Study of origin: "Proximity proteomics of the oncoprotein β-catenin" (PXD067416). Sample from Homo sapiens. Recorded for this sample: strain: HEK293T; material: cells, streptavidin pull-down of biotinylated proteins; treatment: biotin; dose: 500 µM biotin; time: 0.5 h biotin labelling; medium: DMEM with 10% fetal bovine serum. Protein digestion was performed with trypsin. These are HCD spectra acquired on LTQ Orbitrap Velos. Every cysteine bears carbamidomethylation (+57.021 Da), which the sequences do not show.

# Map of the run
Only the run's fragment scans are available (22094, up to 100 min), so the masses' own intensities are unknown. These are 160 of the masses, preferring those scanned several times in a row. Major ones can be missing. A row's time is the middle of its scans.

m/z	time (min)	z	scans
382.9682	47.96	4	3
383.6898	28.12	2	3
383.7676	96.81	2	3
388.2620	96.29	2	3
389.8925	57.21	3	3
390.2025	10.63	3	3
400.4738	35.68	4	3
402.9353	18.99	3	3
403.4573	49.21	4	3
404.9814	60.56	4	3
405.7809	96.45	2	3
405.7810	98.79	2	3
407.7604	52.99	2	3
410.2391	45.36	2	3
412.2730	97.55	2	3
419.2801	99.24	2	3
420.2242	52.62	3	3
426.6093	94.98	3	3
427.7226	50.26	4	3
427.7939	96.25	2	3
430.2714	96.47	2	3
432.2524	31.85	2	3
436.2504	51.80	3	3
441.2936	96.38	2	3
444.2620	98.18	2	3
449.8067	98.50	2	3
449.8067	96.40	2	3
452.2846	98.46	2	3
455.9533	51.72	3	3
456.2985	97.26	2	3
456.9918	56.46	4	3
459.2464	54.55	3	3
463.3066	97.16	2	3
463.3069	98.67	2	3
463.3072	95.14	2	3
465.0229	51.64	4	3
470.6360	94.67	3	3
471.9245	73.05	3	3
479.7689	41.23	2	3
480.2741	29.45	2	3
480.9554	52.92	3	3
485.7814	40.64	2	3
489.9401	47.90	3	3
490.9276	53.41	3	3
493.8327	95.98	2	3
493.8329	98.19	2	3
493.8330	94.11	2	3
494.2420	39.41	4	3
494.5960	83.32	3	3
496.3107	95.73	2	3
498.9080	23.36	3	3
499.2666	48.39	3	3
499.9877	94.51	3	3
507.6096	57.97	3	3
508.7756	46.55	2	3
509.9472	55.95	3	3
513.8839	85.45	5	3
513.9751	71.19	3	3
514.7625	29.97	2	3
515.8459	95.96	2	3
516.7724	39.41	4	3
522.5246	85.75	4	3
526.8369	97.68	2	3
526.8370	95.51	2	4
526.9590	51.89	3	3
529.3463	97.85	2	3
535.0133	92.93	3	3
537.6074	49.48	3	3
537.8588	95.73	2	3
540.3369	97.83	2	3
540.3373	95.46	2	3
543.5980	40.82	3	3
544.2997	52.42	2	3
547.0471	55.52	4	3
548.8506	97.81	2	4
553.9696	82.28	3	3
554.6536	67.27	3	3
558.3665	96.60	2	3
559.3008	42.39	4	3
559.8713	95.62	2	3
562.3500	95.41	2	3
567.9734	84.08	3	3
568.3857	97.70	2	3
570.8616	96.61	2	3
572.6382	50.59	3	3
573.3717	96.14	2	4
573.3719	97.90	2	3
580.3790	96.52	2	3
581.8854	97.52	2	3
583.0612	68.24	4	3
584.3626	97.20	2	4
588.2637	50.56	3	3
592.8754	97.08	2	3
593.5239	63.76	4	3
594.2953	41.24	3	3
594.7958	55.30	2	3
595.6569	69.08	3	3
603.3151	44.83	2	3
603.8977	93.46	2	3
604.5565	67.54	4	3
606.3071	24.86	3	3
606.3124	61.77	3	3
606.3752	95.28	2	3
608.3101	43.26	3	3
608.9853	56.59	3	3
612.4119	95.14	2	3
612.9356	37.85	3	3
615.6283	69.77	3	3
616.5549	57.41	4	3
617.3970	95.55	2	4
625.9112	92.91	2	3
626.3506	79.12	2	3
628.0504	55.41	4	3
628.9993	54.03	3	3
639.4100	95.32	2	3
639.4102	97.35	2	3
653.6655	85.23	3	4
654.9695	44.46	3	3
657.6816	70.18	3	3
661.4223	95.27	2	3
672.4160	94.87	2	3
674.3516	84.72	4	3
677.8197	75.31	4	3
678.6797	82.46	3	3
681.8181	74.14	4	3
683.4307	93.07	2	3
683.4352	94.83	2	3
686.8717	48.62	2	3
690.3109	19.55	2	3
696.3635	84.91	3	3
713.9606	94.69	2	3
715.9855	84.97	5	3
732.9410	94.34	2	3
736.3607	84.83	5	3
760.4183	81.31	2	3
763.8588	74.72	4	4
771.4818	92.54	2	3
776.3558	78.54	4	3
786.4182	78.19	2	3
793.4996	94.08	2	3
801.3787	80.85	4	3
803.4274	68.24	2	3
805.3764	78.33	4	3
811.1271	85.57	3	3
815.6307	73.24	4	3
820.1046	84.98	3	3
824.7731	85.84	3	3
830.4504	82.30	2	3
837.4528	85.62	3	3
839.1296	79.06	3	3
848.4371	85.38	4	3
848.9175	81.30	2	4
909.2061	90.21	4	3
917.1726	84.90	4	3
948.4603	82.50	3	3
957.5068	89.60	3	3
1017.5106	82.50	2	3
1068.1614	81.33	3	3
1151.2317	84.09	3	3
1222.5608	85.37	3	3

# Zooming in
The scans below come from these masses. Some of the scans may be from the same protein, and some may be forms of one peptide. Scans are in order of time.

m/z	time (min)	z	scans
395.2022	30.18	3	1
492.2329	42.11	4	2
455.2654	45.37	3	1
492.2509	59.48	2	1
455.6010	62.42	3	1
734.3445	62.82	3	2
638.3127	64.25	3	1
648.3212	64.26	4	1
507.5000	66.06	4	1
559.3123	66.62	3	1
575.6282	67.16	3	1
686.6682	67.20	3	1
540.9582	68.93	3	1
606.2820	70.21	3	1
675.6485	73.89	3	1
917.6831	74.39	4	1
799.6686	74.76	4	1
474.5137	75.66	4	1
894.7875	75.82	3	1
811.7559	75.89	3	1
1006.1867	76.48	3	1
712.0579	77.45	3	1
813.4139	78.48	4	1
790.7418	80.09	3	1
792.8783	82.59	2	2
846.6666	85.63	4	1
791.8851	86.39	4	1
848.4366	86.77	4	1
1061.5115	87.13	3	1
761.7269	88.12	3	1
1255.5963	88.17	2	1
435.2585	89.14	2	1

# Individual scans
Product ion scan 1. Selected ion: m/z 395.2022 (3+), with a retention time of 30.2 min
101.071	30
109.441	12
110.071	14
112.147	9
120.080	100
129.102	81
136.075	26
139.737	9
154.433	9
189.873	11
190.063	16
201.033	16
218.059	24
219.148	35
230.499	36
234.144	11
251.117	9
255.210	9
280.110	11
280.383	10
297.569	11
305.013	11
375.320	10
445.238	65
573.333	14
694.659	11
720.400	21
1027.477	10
Marked peaks:
mz,ion
120.080,immonium F
129.102,y1-H2O
190.063,a2
218.059,b2
234.144,y2
445.238,y4
573.333,y5
720.400,y6
What it could be:
1. GCFVFKPNSK, 99%
Source protein: Origin recognition complex subunit 3 (ORC3, Q9UBD5)

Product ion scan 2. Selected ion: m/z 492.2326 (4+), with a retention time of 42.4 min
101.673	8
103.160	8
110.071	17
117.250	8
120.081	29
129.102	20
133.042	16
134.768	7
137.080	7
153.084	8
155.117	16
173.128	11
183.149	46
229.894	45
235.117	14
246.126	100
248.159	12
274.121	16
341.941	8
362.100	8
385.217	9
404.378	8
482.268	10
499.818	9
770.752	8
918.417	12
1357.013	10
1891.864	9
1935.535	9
Marked peaks:
mz,ion
110.071,immonium H
120.081,immonium F
129.102,y1-H2O
133.042,a1
235.117,int(PH)
246.126,a2
248.159,y2
274.121,b2
385.217,y3
482.268,y4
What it could be:
1. CLPIESNPHSFDSPHTK, 90%
Source protein: Activating signal cointegrator 1 complex subunit 3 (ASCC3, Q8N3C0)

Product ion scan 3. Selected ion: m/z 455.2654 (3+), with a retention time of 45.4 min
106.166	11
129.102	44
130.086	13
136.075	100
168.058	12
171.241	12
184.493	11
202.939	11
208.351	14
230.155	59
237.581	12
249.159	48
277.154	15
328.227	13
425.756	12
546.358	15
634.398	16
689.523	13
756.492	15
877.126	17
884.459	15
Marked peaks:
mz,ion
129.102,y1-H2O
130.086,y1-NH3
136.075,immonium Y
249.159,a2
277.154,b2
546.358,y5
756.492,y7
What it could be:
1. YIETTPLTIKGK, 90%
Source protein: Zinc finger protein 638 (ZNF638, Q14966)

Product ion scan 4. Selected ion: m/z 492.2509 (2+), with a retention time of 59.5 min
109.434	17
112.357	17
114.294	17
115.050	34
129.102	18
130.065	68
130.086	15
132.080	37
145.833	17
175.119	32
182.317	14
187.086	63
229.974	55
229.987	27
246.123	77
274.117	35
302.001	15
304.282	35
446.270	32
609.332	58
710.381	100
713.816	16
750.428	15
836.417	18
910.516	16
Marked peaks:
mz,ion
175.119,y1
246.123,a2
274.117,b2
446.270,y4
609.332,y5
710.381,y6
What it could be:
1. SWTYGITR, 99%
Source protein: Pleckstrin homology domain-containing family A member 5 (PLEKHA5, Q9HAU0)

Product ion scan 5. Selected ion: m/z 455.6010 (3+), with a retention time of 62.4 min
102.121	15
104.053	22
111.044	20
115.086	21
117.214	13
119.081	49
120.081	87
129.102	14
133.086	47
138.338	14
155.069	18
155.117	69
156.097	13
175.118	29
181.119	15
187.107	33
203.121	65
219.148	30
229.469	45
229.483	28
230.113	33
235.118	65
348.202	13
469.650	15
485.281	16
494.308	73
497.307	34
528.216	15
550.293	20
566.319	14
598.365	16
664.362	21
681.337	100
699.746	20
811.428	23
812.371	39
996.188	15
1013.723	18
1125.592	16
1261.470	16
Marked peaks: no ion series assigned
What it could be: no reliable match

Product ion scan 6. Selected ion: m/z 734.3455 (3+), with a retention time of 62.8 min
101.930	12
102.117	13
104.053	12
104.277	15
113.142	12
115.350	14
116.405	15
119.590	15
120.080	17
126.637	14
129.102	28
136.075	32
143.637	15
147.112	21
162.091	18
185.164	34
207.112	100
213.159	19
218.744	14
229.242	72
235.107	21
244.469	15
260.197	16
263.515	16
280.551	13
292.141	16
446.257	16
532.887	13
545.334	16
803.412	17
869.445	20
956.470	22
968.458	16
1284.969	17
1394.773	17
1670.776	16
Marked peaks:
mz,ion
120.080,immonium F
129.102,y1-H2O
136.075,immonium Y
147.112,y1
207.112,a2
235.107,b2
260.197,y2
446.257,y4
545.334,y5
803.412,y7
What it could be:
1. SFSNVTKQDNYNEEVADLK, 90%
Source protein: Activating signal cointegrator 1 complex subunit 3 (ASCC3, Q8N3C0)

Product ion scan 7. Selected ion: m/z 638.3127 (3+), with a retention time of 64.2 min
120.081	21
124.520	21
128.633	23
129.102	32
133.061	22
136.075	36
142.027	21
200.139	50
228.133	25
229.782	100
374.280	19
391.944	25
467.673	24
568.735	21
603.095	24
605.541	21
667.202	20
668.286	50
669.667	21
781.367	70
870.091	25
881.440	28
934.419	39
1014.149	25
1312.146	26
Marked peaks:
mz,ion
129.102,y1-H2O
136.075,immonium Y
200.139,a2
228.133,b2
668.286,y5
781.367,y6
934.419,b8
What it could be:
1. NIQKGDYDVVINDYEK, 90%
Source protein: Exocyst complex component 2 (EXOC2, Q96KP1)

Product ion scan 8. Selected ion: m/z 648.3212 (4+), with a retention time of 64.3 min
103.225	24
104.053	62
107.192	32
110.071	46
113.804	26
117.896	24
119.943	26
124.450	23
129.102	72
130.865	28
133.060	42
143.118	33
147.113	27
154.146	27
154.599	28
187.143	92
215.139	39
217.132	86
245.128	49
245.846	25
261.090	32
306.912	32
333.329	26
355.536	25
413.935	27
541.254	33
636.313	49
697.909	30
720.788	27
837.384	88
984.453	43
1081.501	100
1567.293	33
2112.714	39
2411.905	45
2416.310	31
Marked peaks: no ion series assigned
What it could be: not identified

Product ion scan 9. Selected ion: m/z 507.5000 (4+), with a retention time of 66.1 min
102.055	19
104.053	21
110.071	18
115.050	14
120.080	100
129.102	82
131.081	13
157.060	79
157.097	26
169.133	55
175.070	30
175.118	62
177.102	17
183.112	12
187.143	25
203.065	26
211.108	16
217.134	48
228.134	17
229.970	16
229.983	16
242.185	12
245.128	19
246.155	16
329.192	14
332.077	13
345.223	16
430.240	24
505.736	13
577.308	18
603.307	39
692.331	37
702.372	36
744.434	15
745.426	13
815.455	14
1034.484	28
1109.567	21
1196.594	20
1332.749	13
Marked peaks:
mz,ion
102.055,immonium E
110.071,immonium H
120.080,immonium F
175.070,a2
175.118,y1
203.065,b2
246.155,y2
345.223,y3
603.307,y5
702.372,y6
815.455,y7
What it could be:
1. SDPFQKEQDHLVEEVAR, 90%
Source protein: HAUS augmin-like complex subunit 6 (HAUS6, Q7Z4H7)

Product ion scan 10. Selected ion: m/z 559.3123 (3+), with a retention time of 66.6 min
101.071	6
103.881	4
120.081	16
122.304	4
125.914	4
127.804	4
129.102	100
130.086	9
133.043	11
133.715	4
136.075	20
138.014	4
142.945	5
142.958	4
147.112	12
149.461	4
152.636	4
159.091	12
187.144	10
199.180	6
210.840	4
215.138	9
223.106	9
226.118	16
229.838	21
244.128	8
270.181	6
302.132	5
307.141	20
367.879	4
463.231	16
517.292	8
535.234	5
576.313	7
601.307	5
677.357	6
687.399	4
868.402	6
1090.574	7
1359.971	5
Marked peaks:
mz,ion
129.102,y1-H2O
130.086,y1-NH3
133.043,immonium C(cam)
147.112,y1
159.091,immonium W
226.118,b2-H2O
244.128,b2
270.181,int(LGV)
307.141,y2
463.231,y4
576.313,y5
677.357,y6
1090.574,y9
What it could be:
1. DKTIKLWNTLGVCK, 99%
Source protein: Small ribosomal subunit protein RACK1 (RACK1, P63244)

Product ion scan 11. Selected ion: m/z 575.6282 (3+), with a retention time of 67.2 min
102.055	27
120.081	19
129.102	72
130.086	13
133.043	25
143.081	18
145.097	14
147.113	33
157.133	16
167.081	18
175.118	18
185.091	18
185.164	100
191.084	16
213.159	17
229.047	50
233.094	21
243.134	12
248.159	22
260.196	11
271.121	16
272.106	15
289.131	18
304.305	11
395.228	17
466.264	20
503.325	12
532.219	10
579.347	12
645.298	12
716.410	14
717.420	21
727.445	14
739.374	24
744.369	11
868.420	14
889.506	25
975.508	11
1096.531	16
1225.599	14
Marked peaks:
mz,ion
102.055,immonium E
120.081,immonium F
129.102,y1-H2O
130.086,y1-NH3
133.043,immonium C(cam)
147.113,y1
185.164,a2
213.159,b2
248.159,y2
395.228,y3
466.264,y4
532.219,int(CKQD)
579.347,y5
739.374,y6
744.369,b6
868.420,y7
1096.531,y9
What it could be:
1. VICKQDLECLAFTK, 99%
Source protein: HAUS augmin-like complex subunit 6 (HAUS6, Q7Z4H7)

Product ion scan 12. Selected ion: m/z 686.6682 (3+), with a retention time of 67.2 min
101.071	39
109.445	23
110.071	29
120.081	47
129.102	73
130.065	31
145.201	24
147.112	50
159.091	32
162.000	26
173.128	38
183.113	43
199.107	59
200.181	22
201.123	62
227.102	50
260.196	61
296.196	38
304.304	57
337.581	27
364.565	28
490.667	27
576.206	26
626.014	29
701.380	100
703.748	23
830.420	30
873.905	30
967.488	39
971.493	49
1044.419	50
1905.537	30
Marked peaks:
mz,ion
101.071,immonium Q
110.071,immonium H
120.081,immonium F
129.102,y1-H2O
147.112,y1
173.128,a2
183.113,b2-H2O
199.107,int(PE-CO)
201.123,b2
227.102,int(PE)
260.196,y2
296.196,b3-H2O
701.380,y6
830.420,y7
967.488,y8
What it could be:
1. LSLPESTESFHEPSQELK, 90%
Source protein: Zinc finger protein 106 (ZNF106, Q9H2Y7)

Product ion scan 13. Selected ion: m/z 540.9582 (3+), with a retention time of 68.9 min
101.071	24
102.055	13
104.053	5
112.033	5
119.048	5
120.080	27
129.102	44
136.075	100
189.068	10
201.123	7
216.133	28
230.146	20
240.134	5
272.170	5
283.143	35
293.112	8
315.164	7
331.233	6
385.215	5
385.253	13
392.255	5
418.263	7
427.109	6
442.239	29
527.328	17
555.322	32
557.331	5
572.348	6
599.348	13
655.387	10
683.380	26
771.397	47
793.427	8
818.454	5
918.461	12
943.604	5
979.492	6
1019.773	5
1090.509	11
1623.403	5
Marked peaks:
mz,ion
101.071,immonium Q
102.055,immonium E
120.080,b2-NH3^2
136.075,immonium Y
201.123,y4-NH3^2
331.233,y3
385.215,b3
418.263,y4
442.239,b4
527.328,a5
555.322,b5
655.387,a6
683.380,b6
1090.509,b9
What it could be:
1. RVEGIQYEDISKLA, 99%
Source protein: DNA/RNA-binding protein KIN17 (KIN, O60870)

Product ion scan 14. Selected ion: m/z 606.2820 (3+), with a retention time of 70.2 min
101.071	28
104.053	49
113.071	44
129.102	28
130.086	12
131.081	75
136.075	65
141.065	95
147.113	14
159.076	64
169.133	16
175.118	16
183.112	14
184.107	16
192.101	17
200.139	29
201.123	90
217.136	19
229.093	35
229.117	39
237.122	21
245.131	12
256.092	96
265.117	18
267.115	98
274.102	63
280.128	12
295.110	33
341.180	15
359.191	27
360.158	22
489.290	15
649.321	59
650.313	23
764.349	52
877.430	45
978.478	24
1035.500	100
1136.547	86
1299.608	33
Marked peaks:
mz,ion
104.053,immonium M
129.102,y1-H2O
130.086,y1-NH3
131.081,a2
136.075,immonium Y
141.065,b2-H2O
147.113,y1
159.076,b2
201.123,int(DI-CO)
217.136,int(IM-CO)
229.117,int(DI)
237.122,int(YT-CO)
245.131,int(IM)
256.092,b3-H2O
265.117,int(YT)
267.115,int(MY-CO)
274.102,b3
295.110,int(MY)
360.158,int(DIM)
489.290,y3
649.321,y4
650.313,y10^2
764.349,y5
877.430,y6
978.478,y7
1035.500,y8
1136.547,y9
1299.608,y10
What it could be:
1. GTDIMYTGTLDCWRK, 99%
Source protein: ADP/ATP translocase 2 (SLC25A5, P05141)

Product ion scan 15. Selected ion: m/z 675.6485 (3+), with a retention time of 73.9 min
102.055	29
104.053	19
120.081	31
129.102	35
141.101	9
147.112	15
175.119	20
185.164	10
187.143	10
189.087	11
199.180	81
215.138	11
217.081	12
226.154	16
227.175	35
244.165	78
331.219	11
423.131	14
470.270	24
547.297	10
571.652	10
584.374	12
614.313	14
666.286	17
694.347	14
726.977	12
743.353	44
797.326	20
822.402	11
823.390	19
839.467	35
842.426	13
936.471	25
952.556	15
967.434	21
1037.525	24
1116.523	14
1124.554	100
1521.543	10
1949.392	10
Marked peaks:
mz,ion
102.055,immonium E
104.053,immonium M
120.081,b3-H2O^2
129.102,y1-H2O
147.112,y1
226.154,y2-H2O
244.165,y2
423.131,int(CFD)
614.313,b6
666.286,y5
743.353,b7
797.326,y6
842.426,b8
967.434,y8
What it could be:
1. KAGEDLEVSEGLMCFDPK, 90%
Source protein: Activating signal cointegrator 1 complex subunit 3 (ASCC3, Q8N3C0)

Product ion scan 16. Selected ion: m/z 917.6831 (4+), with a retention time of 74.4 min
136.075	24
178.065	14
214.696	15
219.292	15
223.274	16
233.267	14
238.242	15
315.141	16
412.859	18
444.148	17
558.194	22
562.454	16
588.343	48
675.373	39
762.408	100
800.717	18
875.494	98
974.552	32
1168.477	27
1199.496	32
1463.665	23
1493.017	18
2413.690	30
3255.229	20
Marked peaks:
mz,ion
136.075,immonium Y
558.194,int(PCADN)
588.343,y6
675.373,y7
762.408,y8
875.494,y9
974.552,y10
1168.477,b9
1463.665,b12
What it could be:
1. EAMEHPYFYPVVKEQSQPCADNAVLSSGLTAAR as its M+2 isotope, 40%
2. EAMEHPYFYPVVKEQSQPCADN[+0.9840]AVLSSGLTAAR as its M+1 isotope, 10%
3. anything else, 50%
A deamidated peptide is hard to tell from a heavier isotope of the unmodified one.
Source protein: Casein kinase II subunit alpha' (CSNK2A2, P19784), if the peptide is right

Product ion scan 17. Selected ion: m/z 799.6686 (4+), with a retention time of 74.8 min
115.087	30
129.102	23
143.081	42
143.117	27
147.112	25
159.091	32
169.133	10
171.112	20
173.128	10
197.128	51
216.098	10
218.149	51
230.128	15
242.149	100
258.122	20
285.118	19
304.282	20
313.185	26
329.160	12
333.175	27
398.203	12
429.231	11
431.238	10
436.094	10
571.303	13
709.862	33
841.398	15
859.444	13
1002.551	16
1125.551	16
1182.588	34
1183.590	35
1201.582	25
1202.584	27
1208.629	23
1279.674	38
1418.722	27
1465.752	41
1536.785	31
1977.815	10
Marked peaks:
mz,ion
115.087,a2
129.102,y1-H2O
143.081,b2
143.117,int(AV-CO)
147.112,y1
159.091,immonium W
169.133,int(PV-CO)
171.112,int(AV)
197.128,int(PV)
218.149,y2
230.128,int(AW-CO)
242.149,b3
258.122,int(AW)
313.185,b4
329.160,int(AWA)
333.175,y3
429.231,y4-NH3
431.238,int(PPVH)
709.862,y13^2
859.444,y8
1125.551,y10
1418.722,y13
What it could be:
1. AAVAWANQNRAPVLSIDPPVHEVEQGIDAK, 90%
Source protein: Enhancer of mRNA-decapping protein 3 (EDC3, Q96F86)

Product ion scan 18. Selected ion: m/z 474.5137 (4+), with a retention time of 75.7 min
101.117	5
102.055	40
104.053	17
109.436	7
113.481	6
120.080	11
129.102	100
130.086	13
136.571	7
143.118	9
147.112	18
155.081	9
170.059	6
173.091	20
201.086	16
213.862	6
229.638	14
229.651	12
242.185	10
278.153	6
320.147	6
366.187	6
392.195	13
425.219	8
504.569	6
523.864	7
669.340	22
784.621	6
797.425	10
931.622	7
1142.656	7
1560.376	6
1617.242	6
Marked peaks:
mz,ion
102.055,immonium E
104.053,immonium M
120.080,immonium F
129.102,y1-H2O
130.086,y1-NH3
147.112,y1
242.185,b2
278.153,y2
392.195,int(PFF)
425.219,y3
669.340,y5
797.425,y6
What it could be:
1. IKLTAEAEELKPFFMK, 90%
Source protein: Sterol O-acyltransferase 1 (SOAT1, P35610)

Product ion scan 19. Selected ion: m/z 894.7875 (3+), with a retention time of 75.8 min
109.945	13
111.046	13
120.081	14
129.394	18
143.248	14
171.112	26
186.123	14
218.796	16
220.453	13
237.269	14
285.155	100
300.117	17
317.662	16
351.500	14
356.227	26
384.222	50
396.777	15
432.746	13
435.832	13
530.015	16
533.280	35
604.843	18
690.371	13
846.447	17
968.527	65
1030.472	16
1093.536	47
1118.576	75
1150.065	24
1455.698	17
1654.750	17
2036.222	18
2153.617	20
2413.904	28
Marked peaks:
mz,ion
120.081,immonium F
171.112,b2
285.155,b3
356.227,a4
384.222,b4
533.280,y4
1093.536,y20^2
1118.576,y9
1150.065,y21^2
What it could be:
1. GLNVIGASDQSPLQSPSNLRDNPFR, 90%
Source protein: Pleckstrin homology domain-containing family A member 5 (PLEKHA5, Q9HAU0)

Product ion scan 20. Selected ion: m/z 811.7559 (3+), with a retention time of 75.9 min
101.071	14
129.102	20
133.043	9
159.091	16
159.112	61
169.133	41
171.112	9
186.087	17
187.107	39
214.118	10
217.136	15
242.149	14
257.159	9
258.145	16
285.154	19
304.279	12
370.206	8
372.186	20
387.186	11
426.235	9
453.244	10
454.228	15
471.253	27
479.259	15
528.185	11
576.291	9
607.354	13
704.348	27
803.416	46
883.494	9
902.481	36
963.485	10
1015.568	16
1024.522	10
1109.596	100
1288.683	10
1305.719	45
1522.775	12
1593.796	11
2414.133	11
Marked peaks:
mz,ion
101.071,immonium Q
129.102,y1-H2O
133.043,immonium C(cam)
159.112,a2
171.112,int(VA)
186.087,int(AN)
187.107,b2
214.118,int(NV)
242.149,int(IQ)
257.159,y2-H2O
258.145,b3
285.154,int(VAN)
370.206,int(IQQ)
372.186,b4
453.244,b5-H2O
454.228,b5-NH3
471.253,b5
479.259,y4
607.354,y5
883.494,y7
1109.596,y9
1288.683,y11-NH3
1305.719,y11
1522.775,y13
1593.796,y14
What it could be:
1. SVANVIQQAGCPVPEYIKGFQK, 99%
Source protein: Probable ATP-dependent RNA helicase DDX52 (DDX52, Q9Y2R4)

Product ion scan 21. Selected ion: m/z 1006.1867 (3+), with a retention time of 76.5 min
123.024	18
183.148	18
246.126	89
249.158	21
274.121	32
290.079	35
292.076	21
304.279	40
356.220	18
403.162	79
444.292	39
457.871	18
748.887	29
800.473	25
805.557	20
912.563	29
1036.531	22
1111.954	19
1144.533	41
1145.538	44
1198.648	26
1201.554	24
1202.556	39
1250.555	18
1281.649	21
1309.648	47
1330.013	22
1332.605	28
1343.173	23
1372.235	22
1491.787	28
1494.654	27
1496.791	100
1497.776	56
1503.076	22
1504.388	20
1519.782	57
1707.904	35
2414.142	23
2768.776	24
Marked peaks:
mz,ion
246.126,a2
274.121,b2
444.292,y4
748.887,y15^2
912.563,y8
1198.648,y11
1281.649,a11
1309.648,b11
1491.787,a13
1496.791,y15
1519.782,b13
What it could be:
1. CLPEPERQLSVPIPGGSNGDIQQVGVIR as its M+1 isotope, 40%
2. anything else, 60%
Source protein: E3 ubiquitin-protein ligase TRIM33 (TRIM33, Q9UPN9), if the peptide is right

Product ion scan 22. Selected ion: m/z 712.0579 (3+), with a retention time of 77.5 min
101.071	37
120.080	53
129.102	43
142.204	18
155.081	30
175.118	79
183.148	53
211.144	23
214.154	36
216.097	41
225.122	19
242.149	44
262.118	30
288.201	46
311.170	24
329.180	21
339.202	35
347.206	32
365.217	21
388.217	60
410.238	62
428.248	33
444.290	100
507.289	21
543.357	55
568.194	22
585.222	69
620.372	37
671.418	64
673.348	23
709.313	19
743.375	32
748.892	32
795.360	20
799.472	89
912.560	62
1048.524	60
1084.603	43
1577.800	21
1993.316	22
Marked peaks:
mz,ion
101.071,a1
155.081,int(PG)
175.118,y1
183.148,int(PI-CO)
211.144,int(PI)
214.154,a2
225.122,b2-NH3
242.149,b2
288.201,y2
311.170,b3-H2O
329.180,b3
365.217,int(PIPG)
410.238,b4-H2O
428.248,b4
444.290,y4
507.289,b5-H2O
543.357,y5
620.372,b6-H2O
671.418,y6
748.892,y15^2
799.472,y7
912.560,y8
1084.603,y10
What it could be:
1. QLSVPIPGGSNGDIQQVGVIR, 99%
Source protein: E3 ubiquitin-protein ligase TRIM33 (TRIM33, Q9UPN9)

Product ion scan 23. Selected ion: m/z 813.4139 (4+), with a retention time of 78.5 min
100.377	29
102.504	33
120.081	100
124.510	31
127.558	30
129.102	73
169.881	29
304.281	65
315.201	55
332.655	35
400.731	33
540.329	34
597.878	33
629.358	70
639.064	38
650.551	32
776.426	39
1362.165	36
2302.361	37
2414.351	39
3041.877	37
Marked peaks:
mz,ion
120.081,immonium F
129.102,y1-H2O
315.201,y3
629.358,y7
776.426,y8
What it could be:
1. KIPEFEVENSPLSDVAKNTESSAFGGSLPAK as its M+2 isotope, 50%
2. KIPEFEVEN[+0.9840]SPLSDVAKNTESSAFGGSLPAK as its M+1 isotope, 5%
3. anything else, 45%
A deamidated peptide is hard to tell from a heavier isotope of the unmodified one.
Source protein: HAUS augmin-like complex subunit 6 (HAUS6, Q7Z4H7), if the peptide is right

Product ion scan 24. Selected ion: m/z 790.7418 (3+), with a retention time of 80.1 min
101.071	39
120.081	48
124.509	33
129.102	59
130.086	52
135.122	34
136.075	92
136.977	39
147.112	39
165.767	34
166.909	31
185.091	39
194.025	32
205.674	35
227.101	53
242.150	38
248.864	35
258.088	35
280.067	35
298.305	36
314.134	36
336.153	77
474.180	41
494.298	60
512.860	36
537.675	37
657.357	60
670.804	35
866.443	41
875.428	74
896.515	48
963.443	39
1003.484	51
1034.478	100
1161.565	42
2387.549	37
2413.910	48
Marked peaks:
mz,ion
101.071,immonium Q
120.081,immonium F
129.102,y1-H2O
130.086,y1-NH3
136.075,immonium Y
147.112,y1
314.134,int(SPE)
494.298,y4
657.357,y5
875.428,y7
896.515,b8
1003.484,y8
1161.565,y10
What it could be:
1. NKAILQLDSPESAQSMYSFLK, 90%
Source protein: Zinc finger protein 638 (ZNF638, Q14966)

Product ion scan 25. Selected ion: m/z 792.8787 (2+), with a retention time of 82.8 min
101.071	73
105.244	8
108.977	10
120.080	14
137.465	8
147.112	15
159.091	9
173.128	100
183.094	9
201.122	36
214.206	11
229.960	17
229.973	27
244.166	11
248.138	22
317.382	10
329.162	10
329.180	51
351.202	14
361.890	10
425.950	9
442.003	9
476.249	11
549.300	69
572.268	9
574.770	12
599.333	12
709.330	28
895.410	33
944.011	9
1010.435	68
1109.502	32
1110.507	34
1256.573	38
Marked peaks:
mz,ion
101.071,immonium Q
120.080,immonium F
147.112,y1
159.091,immonium W
173.128,a2
201.122,b2
329.180,b3
351.202,y3
476.249,b4
549.300,y5
709.330,y6
895.410,y7
1010.435,y8
1109.502,y9
1110.507,y9 isotope
1256.573,y10
What it could be:
1. SIQFVDWCPTGFK, 99%
Source protein: Tubulin alpha-1B chain (TUBA1B, P68363) (or a close relative)

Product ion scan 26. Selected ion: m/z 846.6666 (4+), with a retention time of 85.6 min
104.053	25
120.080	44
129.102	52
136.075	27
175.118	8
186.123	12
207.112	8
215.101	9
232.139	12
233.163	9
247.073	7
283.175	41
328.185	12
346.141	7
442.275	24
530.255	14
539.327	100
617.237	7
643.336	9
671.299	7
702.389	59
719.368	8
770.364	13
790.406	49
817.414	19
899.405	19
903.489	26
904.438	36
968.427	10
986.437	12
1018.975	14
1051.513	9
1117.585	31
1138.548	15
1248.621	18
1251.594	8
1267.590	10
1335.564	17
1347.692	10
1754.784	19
Marked peaks:
mz,ion
104.053,immonium M
120.080,immonium F
136.075,immonium Y
175.118,y1
186.123,b3-H2O^2
215.101,int(VD)
232.139,y2
233.163,a2
247.073,int(DM)
283.175,int(PGK)
328.185,int(IVD)
346.141,int(VDM)
442.275,y4
539.327,y5
617.237,int(PMCVE)
671.299,int(PGKPMC)
702.389,y6
719.368,b7
790.406,b8
817.414,y7
903.489,b9
1018.975,y18^2
1051.513,y9
1117.585,b11
1138.548,y10
1248.621,b12
1267.590,y11
1347.692,b13
1754.784,y15
What it could be:
1. FLKSGDAAIVDMVPGKPMCVESFSDYPPLGR, 99%
Source protein: Elongation factor 1-alpha 1 (EEF1A1, P68104) (or a close relative)

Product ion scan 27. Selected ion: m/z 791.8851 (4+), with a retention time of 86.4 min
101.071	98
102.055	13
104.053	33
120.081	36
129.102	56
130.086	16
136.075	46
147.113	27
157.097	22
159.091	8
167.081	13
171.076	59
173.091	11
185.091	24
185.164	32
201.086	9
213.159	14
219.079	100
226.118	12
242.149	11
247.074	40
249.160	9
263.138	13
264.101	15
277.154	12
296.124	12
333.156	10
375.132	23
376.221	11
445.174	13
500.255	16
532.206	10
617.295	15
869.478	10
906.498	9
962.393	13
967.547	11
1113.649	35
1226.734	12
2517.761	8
Marked peaks:
mz,ion
101.071,immonium Q
102.055,immonium E
104.053,immonium M
129.102,y1-H2O
130.086,y1-NH3
147.113,y1
219.079,a2
247.074,b2
375.132,b3
445.174,int(PSME)
532.206,int(PSMES)
906.498,y16-NH3^2
1113.649,y10
1226.734,y11
What it could be:
1. DMQPSMESDMALVKDMELPTEKEVALVK, 60%
2. anything else, 40%
Source protein: Microtubule-associated protein 4 (MAP4, P27816), if the peptide is right

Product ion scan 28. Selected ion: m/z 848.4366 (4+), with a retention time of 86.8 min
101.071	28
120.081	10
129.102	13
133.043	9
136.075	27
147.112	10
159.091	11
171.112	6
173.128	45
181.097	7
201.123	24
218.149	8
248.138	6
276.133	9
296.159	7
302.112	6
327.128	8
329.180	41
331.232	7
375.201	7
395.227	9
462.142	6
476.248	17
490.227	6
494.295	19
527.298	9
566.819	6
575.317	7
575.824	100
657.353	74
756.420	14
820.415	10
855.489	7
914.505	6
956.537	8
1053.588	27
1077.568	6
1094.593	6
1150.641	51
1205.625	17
Relative to scan 25, the neutral mass is about 1805.97 Da heavier. The peaks in common include that scan's b2, b3, b4 and y1.
Marked peaks:
mz,ion
101.071,immonium Q
120.081,immonium F
129.102,y1-H2O
133.043,immonium C(cam)
136.075,immonium Y
147.112,y1
159.091,immonium W
171.112,int(GI)
173.128,a2
201.123,b2
218.149,y2
248.138,int(QF-CO)
276.133,int(QF)
296.159,int(PPT)
302.112,int(DW)
327.128,int(PGGD)
329.180,b3
331.232,y3
375.201,int(QFV)
395.227,int(PPTV)
462.142,int(DWC)
476.248,b4
490.227,int(QFVD)
494.295,int(PPTVV)
527.298,y11^2
566.819,y12-H2O^2
575.317,b5
575.824,y12^2
657.353,y7
756.420,y8
855.489,y9
956.537,y10
1053.588,y11
1150.641,y12
What it could be:
1. SIQFVDWCPTGFKVGINYQPPTVVPGGDLAK, 90%
Source protein: Tubulin alpha-1B chain (TUBA1B, P68363) (or a close relative)

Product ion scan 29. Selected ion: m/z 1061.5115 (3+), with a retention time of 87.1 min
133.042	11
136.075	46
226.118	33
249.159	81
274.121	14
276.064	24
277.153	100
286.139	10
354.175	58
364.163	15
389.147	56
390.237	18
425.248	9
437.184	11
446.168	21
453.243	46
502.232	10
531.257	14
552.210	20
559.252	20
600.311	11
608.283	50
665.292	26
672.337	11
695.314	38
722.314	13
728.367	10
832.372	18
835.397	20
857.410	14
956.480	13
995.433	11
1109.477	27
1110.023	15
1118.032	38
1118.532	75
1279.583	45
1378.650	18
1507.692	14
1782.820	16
Marked peaks:
mz,ion
133.042,immonium C(cam)
136.075,immonium Y
226.118,int(PQ)
249.159,a2
274.121,int(LC)
276.064,int(CD)
277.153,b2
286.139,int(DIG)
354.175,int(PQQ)
364.163,y3
389.147,int(LCD)
390.237,b3
437.184,int(YLC)
446.168,int(CDIG)
453.243,int(PQQV)
502.232,int(LCDI)
552.210,int(YLCD)
600.311,int(PQQVF)
608.283,y5
665.292,b5
695.314,y6
728.367,int(PQQVFQ)
832.372,y7
835.397,b7
995.433,y8
1109.477,y9
1118.032,y19^2
1118.532,y19^2 isotope
1279.583,y11
1378.650,y12
1507.692,y13
1782.820,y15
What it could be:
1. IYLCDIGIPQQVFQEVGINYHSPFGCK, 90%
Source protein: Enhancer of mRNA-decapping protein 3 (EDC3, Q96F86)

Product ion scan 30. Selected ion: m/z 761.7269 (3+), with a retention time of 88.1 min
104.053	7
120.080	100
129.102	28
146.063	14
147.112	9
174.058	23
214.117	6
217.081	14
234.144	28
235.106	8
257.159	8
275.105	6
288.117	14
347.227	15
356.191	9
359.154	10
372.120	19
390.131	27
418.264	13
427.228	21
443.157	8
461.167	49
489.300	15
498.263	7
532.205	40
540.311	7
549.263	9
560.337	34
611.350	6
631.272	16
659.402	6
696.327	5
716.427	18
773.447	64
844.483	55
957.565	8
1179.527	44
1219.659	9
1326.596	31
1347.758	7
Marked peaks:
mz,ion
104.053,immonium M
120.080,immonium F
129.102,y1-H2O
146.063,a1
147.112,y1
174.058,b1
214.117,int(GGV)
217.081,int(TD)
234.144,y2
235.106,int(SF)
275.105,b2
288.117,int(TDA)
347.227,y3
359.154,int(TDAA)
372.120,b3-H2O
390.131,b3
418.264,y4
443.157,b4-H2O
461.167,b4
489.300,y5
532.205,b5
560.337,y6
631.272,b6
659.402,y7
716.427,y8
773.447,y9
844.483,y10
957.565,y11
1179.527,b11
1219.659,y13
1326.596,b12
1347.758,y14
What it could be:
1. [+42.0106]-MTDAAVSFAKDFLAGGVAAAISK, 99%
Source protein: ADP/ATP translocase 2 (SLC25A5, P05141)

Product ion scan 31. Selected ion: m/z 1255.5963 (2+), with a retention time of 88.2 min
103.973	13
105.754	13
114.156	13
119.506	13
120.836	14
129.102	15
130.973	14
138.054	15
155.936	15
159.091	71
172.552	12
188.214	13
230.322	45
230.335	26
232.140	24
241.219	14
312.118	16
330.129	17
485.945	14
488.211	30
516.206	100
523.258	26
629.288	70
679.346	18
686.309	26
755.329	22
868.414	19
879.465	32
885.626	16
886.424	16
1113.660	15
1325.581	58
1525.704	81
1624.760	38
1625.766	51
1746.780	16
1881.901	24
Marked peaks:
mz,ion
159.091,immonium W
232.140,y2
312.118,b3-H2O
330.129,b3
488.211,a4
516.206,b4
523.258,y4
629.288,b5
679.346,y6
686.309,b6
755.329,b7-H2O
868.414,b8-H2O
879.465,y8
886.424,b8
1325.581,y12
1525.704,y14
1624.760,y15
1625.766,y15 isotope
1881.901,y18
What it could be:
1. [+42.0106]-ATDWLGSIVSINCGDSLGVYQGR, 99%
Source protein: Enhancer of mRNA-decapping protein 3 (EDC3, Q96F86)

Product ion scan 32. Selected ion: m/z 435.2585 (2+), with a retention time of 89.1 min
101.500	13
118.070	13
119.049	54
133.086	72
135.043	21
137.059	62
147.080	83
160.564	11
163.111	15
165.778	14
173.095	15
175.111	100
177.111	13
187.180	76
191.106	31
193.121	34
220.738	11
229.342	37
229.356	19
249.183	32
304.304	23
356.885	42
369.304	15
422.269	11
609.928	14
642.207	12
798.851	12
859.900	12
Marked peaks:
mz,ion
173.095,b2
What it could be:
1. TAPEKPVK, 60%
2. anything else, 40%
Source protein: Transcription factor Sp3 (SP3, Q02447), if the peptide is right

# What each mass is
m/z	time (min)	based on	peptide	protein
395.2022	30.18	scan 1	GCFVFKPNSK	ORC3
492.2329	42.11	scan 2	CLPIESNPHSFDSPHTK	ASCC3
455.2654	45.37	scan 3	YIETTPLTIKGK	ZNF638
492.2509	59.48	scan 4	SWTYGITR	PLEKHA5
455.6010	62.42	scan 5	no label	-
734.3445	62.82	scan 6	SFSNVTKQDNYNEEVADLK	ASCC3
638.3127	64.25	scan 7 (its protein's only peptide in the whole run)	NIQKGDYDVVINDYEK	EXOC2 (rests on one peptide)
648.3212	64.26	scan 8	no label	-
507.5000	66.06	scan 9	SDPFQKEQDHLVEEVAR	HAUS6
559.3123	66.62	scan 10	DKTIKLWNTLGVCK	RACK1
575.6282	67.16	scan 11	VICKQDLECLAFTK	HAUS6
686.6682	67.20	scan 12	LSLPESTESFHEPSQELK	ZNF106
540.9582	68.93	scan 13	RVEGIQYEDISKLA	KIN
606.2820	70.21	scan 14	GTDIMYTGTLDCWRK	SLC25A5
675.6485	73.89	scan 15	KAGEDLEVSEGLMCFDPK	ASCC3
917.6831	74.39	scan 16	EAMEHPYFYPVVKEQSQPCADNAVLSSGLTAAR as its M+2 isotope (only a guess)	CSNK2A2, if the peptide is right
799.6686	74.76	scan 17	AAVAWANQNRAPVLSIDPPVHEVEQGIDAK	EDC3
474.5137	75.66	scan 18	IKLTAEAEELKPFFMK	SOAT1
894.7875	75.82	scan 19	GLNVIGASDQSPLQSPSNLRDNPFR	PLEKHA5
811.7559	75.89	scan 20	SVANVIQQAGCPVPEYIKGFQK	DDX52
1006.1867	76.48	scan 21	CLPEPERQLSVPIPGGSNGDIQQVGVIR as its M+1 isotope (only a guess)	TRIM33, if the peptide is right
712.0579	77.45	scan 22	QLSVPIPGGSNGDIQQVGVIR	TRIM33
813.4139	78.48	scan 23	KIPEFEVENSPLSDVAKNTESSAFGGSLPAK as its M+2 isotope (only a guess)	HAUS6, if the peptide is right
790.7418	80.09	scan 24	NKAILQLDSPESAQSMYSFLK	ZNF638
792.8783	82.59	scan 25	SIQFVDWCPTGFK	TUBA1B (or a close relative)
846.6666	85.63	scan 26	FLKSGDAAIVDMVPGKPMCVESFSDYPPLGR	EEF1A1 (or a close relative)
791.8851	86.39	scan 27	DMQPSMESDMALVKDMELPTEKEVALVK (uncertain)	MAP4, if the peptide is right
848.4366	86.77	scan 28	SIQFVDWCPTGFKVGINYQPPTVVPGGDLAK	TUBA1B (or a close relative)
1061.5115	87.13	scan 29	IYLCDIGIPQQVFQEVGINYHSPFGCK	EDC3
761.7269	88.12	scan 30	[+42.0106]-MTDAAVSFAKDFLAGGVAAAISK	SLC25A5
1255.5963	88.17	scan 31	[+42.0106]-ATDWLGSIVSINCGDSLGVYQGR	EDC3
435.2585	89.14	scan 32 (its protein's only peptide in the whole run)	TAPEKPVK (uncertain)	SP3, if the peptide is right (rests on one peptide)

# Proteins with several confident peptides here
- Scans 2, 6 and 15: 3 peptides of Activating signal cointegrator 1 complex subunit 3 (ASCC3, Q8N3C0). These scans cover residues 12-30, 353-370 and 1874-1890 of its 2202 residues.
- Scans 3 and 24: 2 peptides of Zinc finger protein 638 (ZNF638, Q14966). These scans cover residues 731-742 and 1044-1064 of its 1978 residues.
- Scans 4 and 19: 2 peptides of Pleckstrin homology domain-containing family A member 5 (PLEKHA5, Q9HAU0). These scans cover residues 15-22 and 923-947 of its 1116 residues.
- Scans 9 and 11: 2 peptides of HAUS augmin-like complex subunit 6 (HAUS6, Q7Z4H7). These scans cover residues 530-546 and 691-704 of its 955 residues. Scan 23 may belong here too.
- Scans 14 and 30: 2 peptides of ADP/ATP translocase 2 (SLC25A5, P05141). These scans cover residues 1-23 and 246-260 of its 298 residues.
- Scans 17, 29 and 31: 3 peptides of Enhancer of mRNA-decapping protein 3 (EDC3, Q96F86). These scans cover residues 2-24, 427-456 and 474-500 of its 508 residues.
- Scans 25 and 28: 2 peptides of Tubulin alpha-1B chain (TUBA1B, P68363). These scans cover residues 340-370 of its 451 residues. Each could also come from a close relative.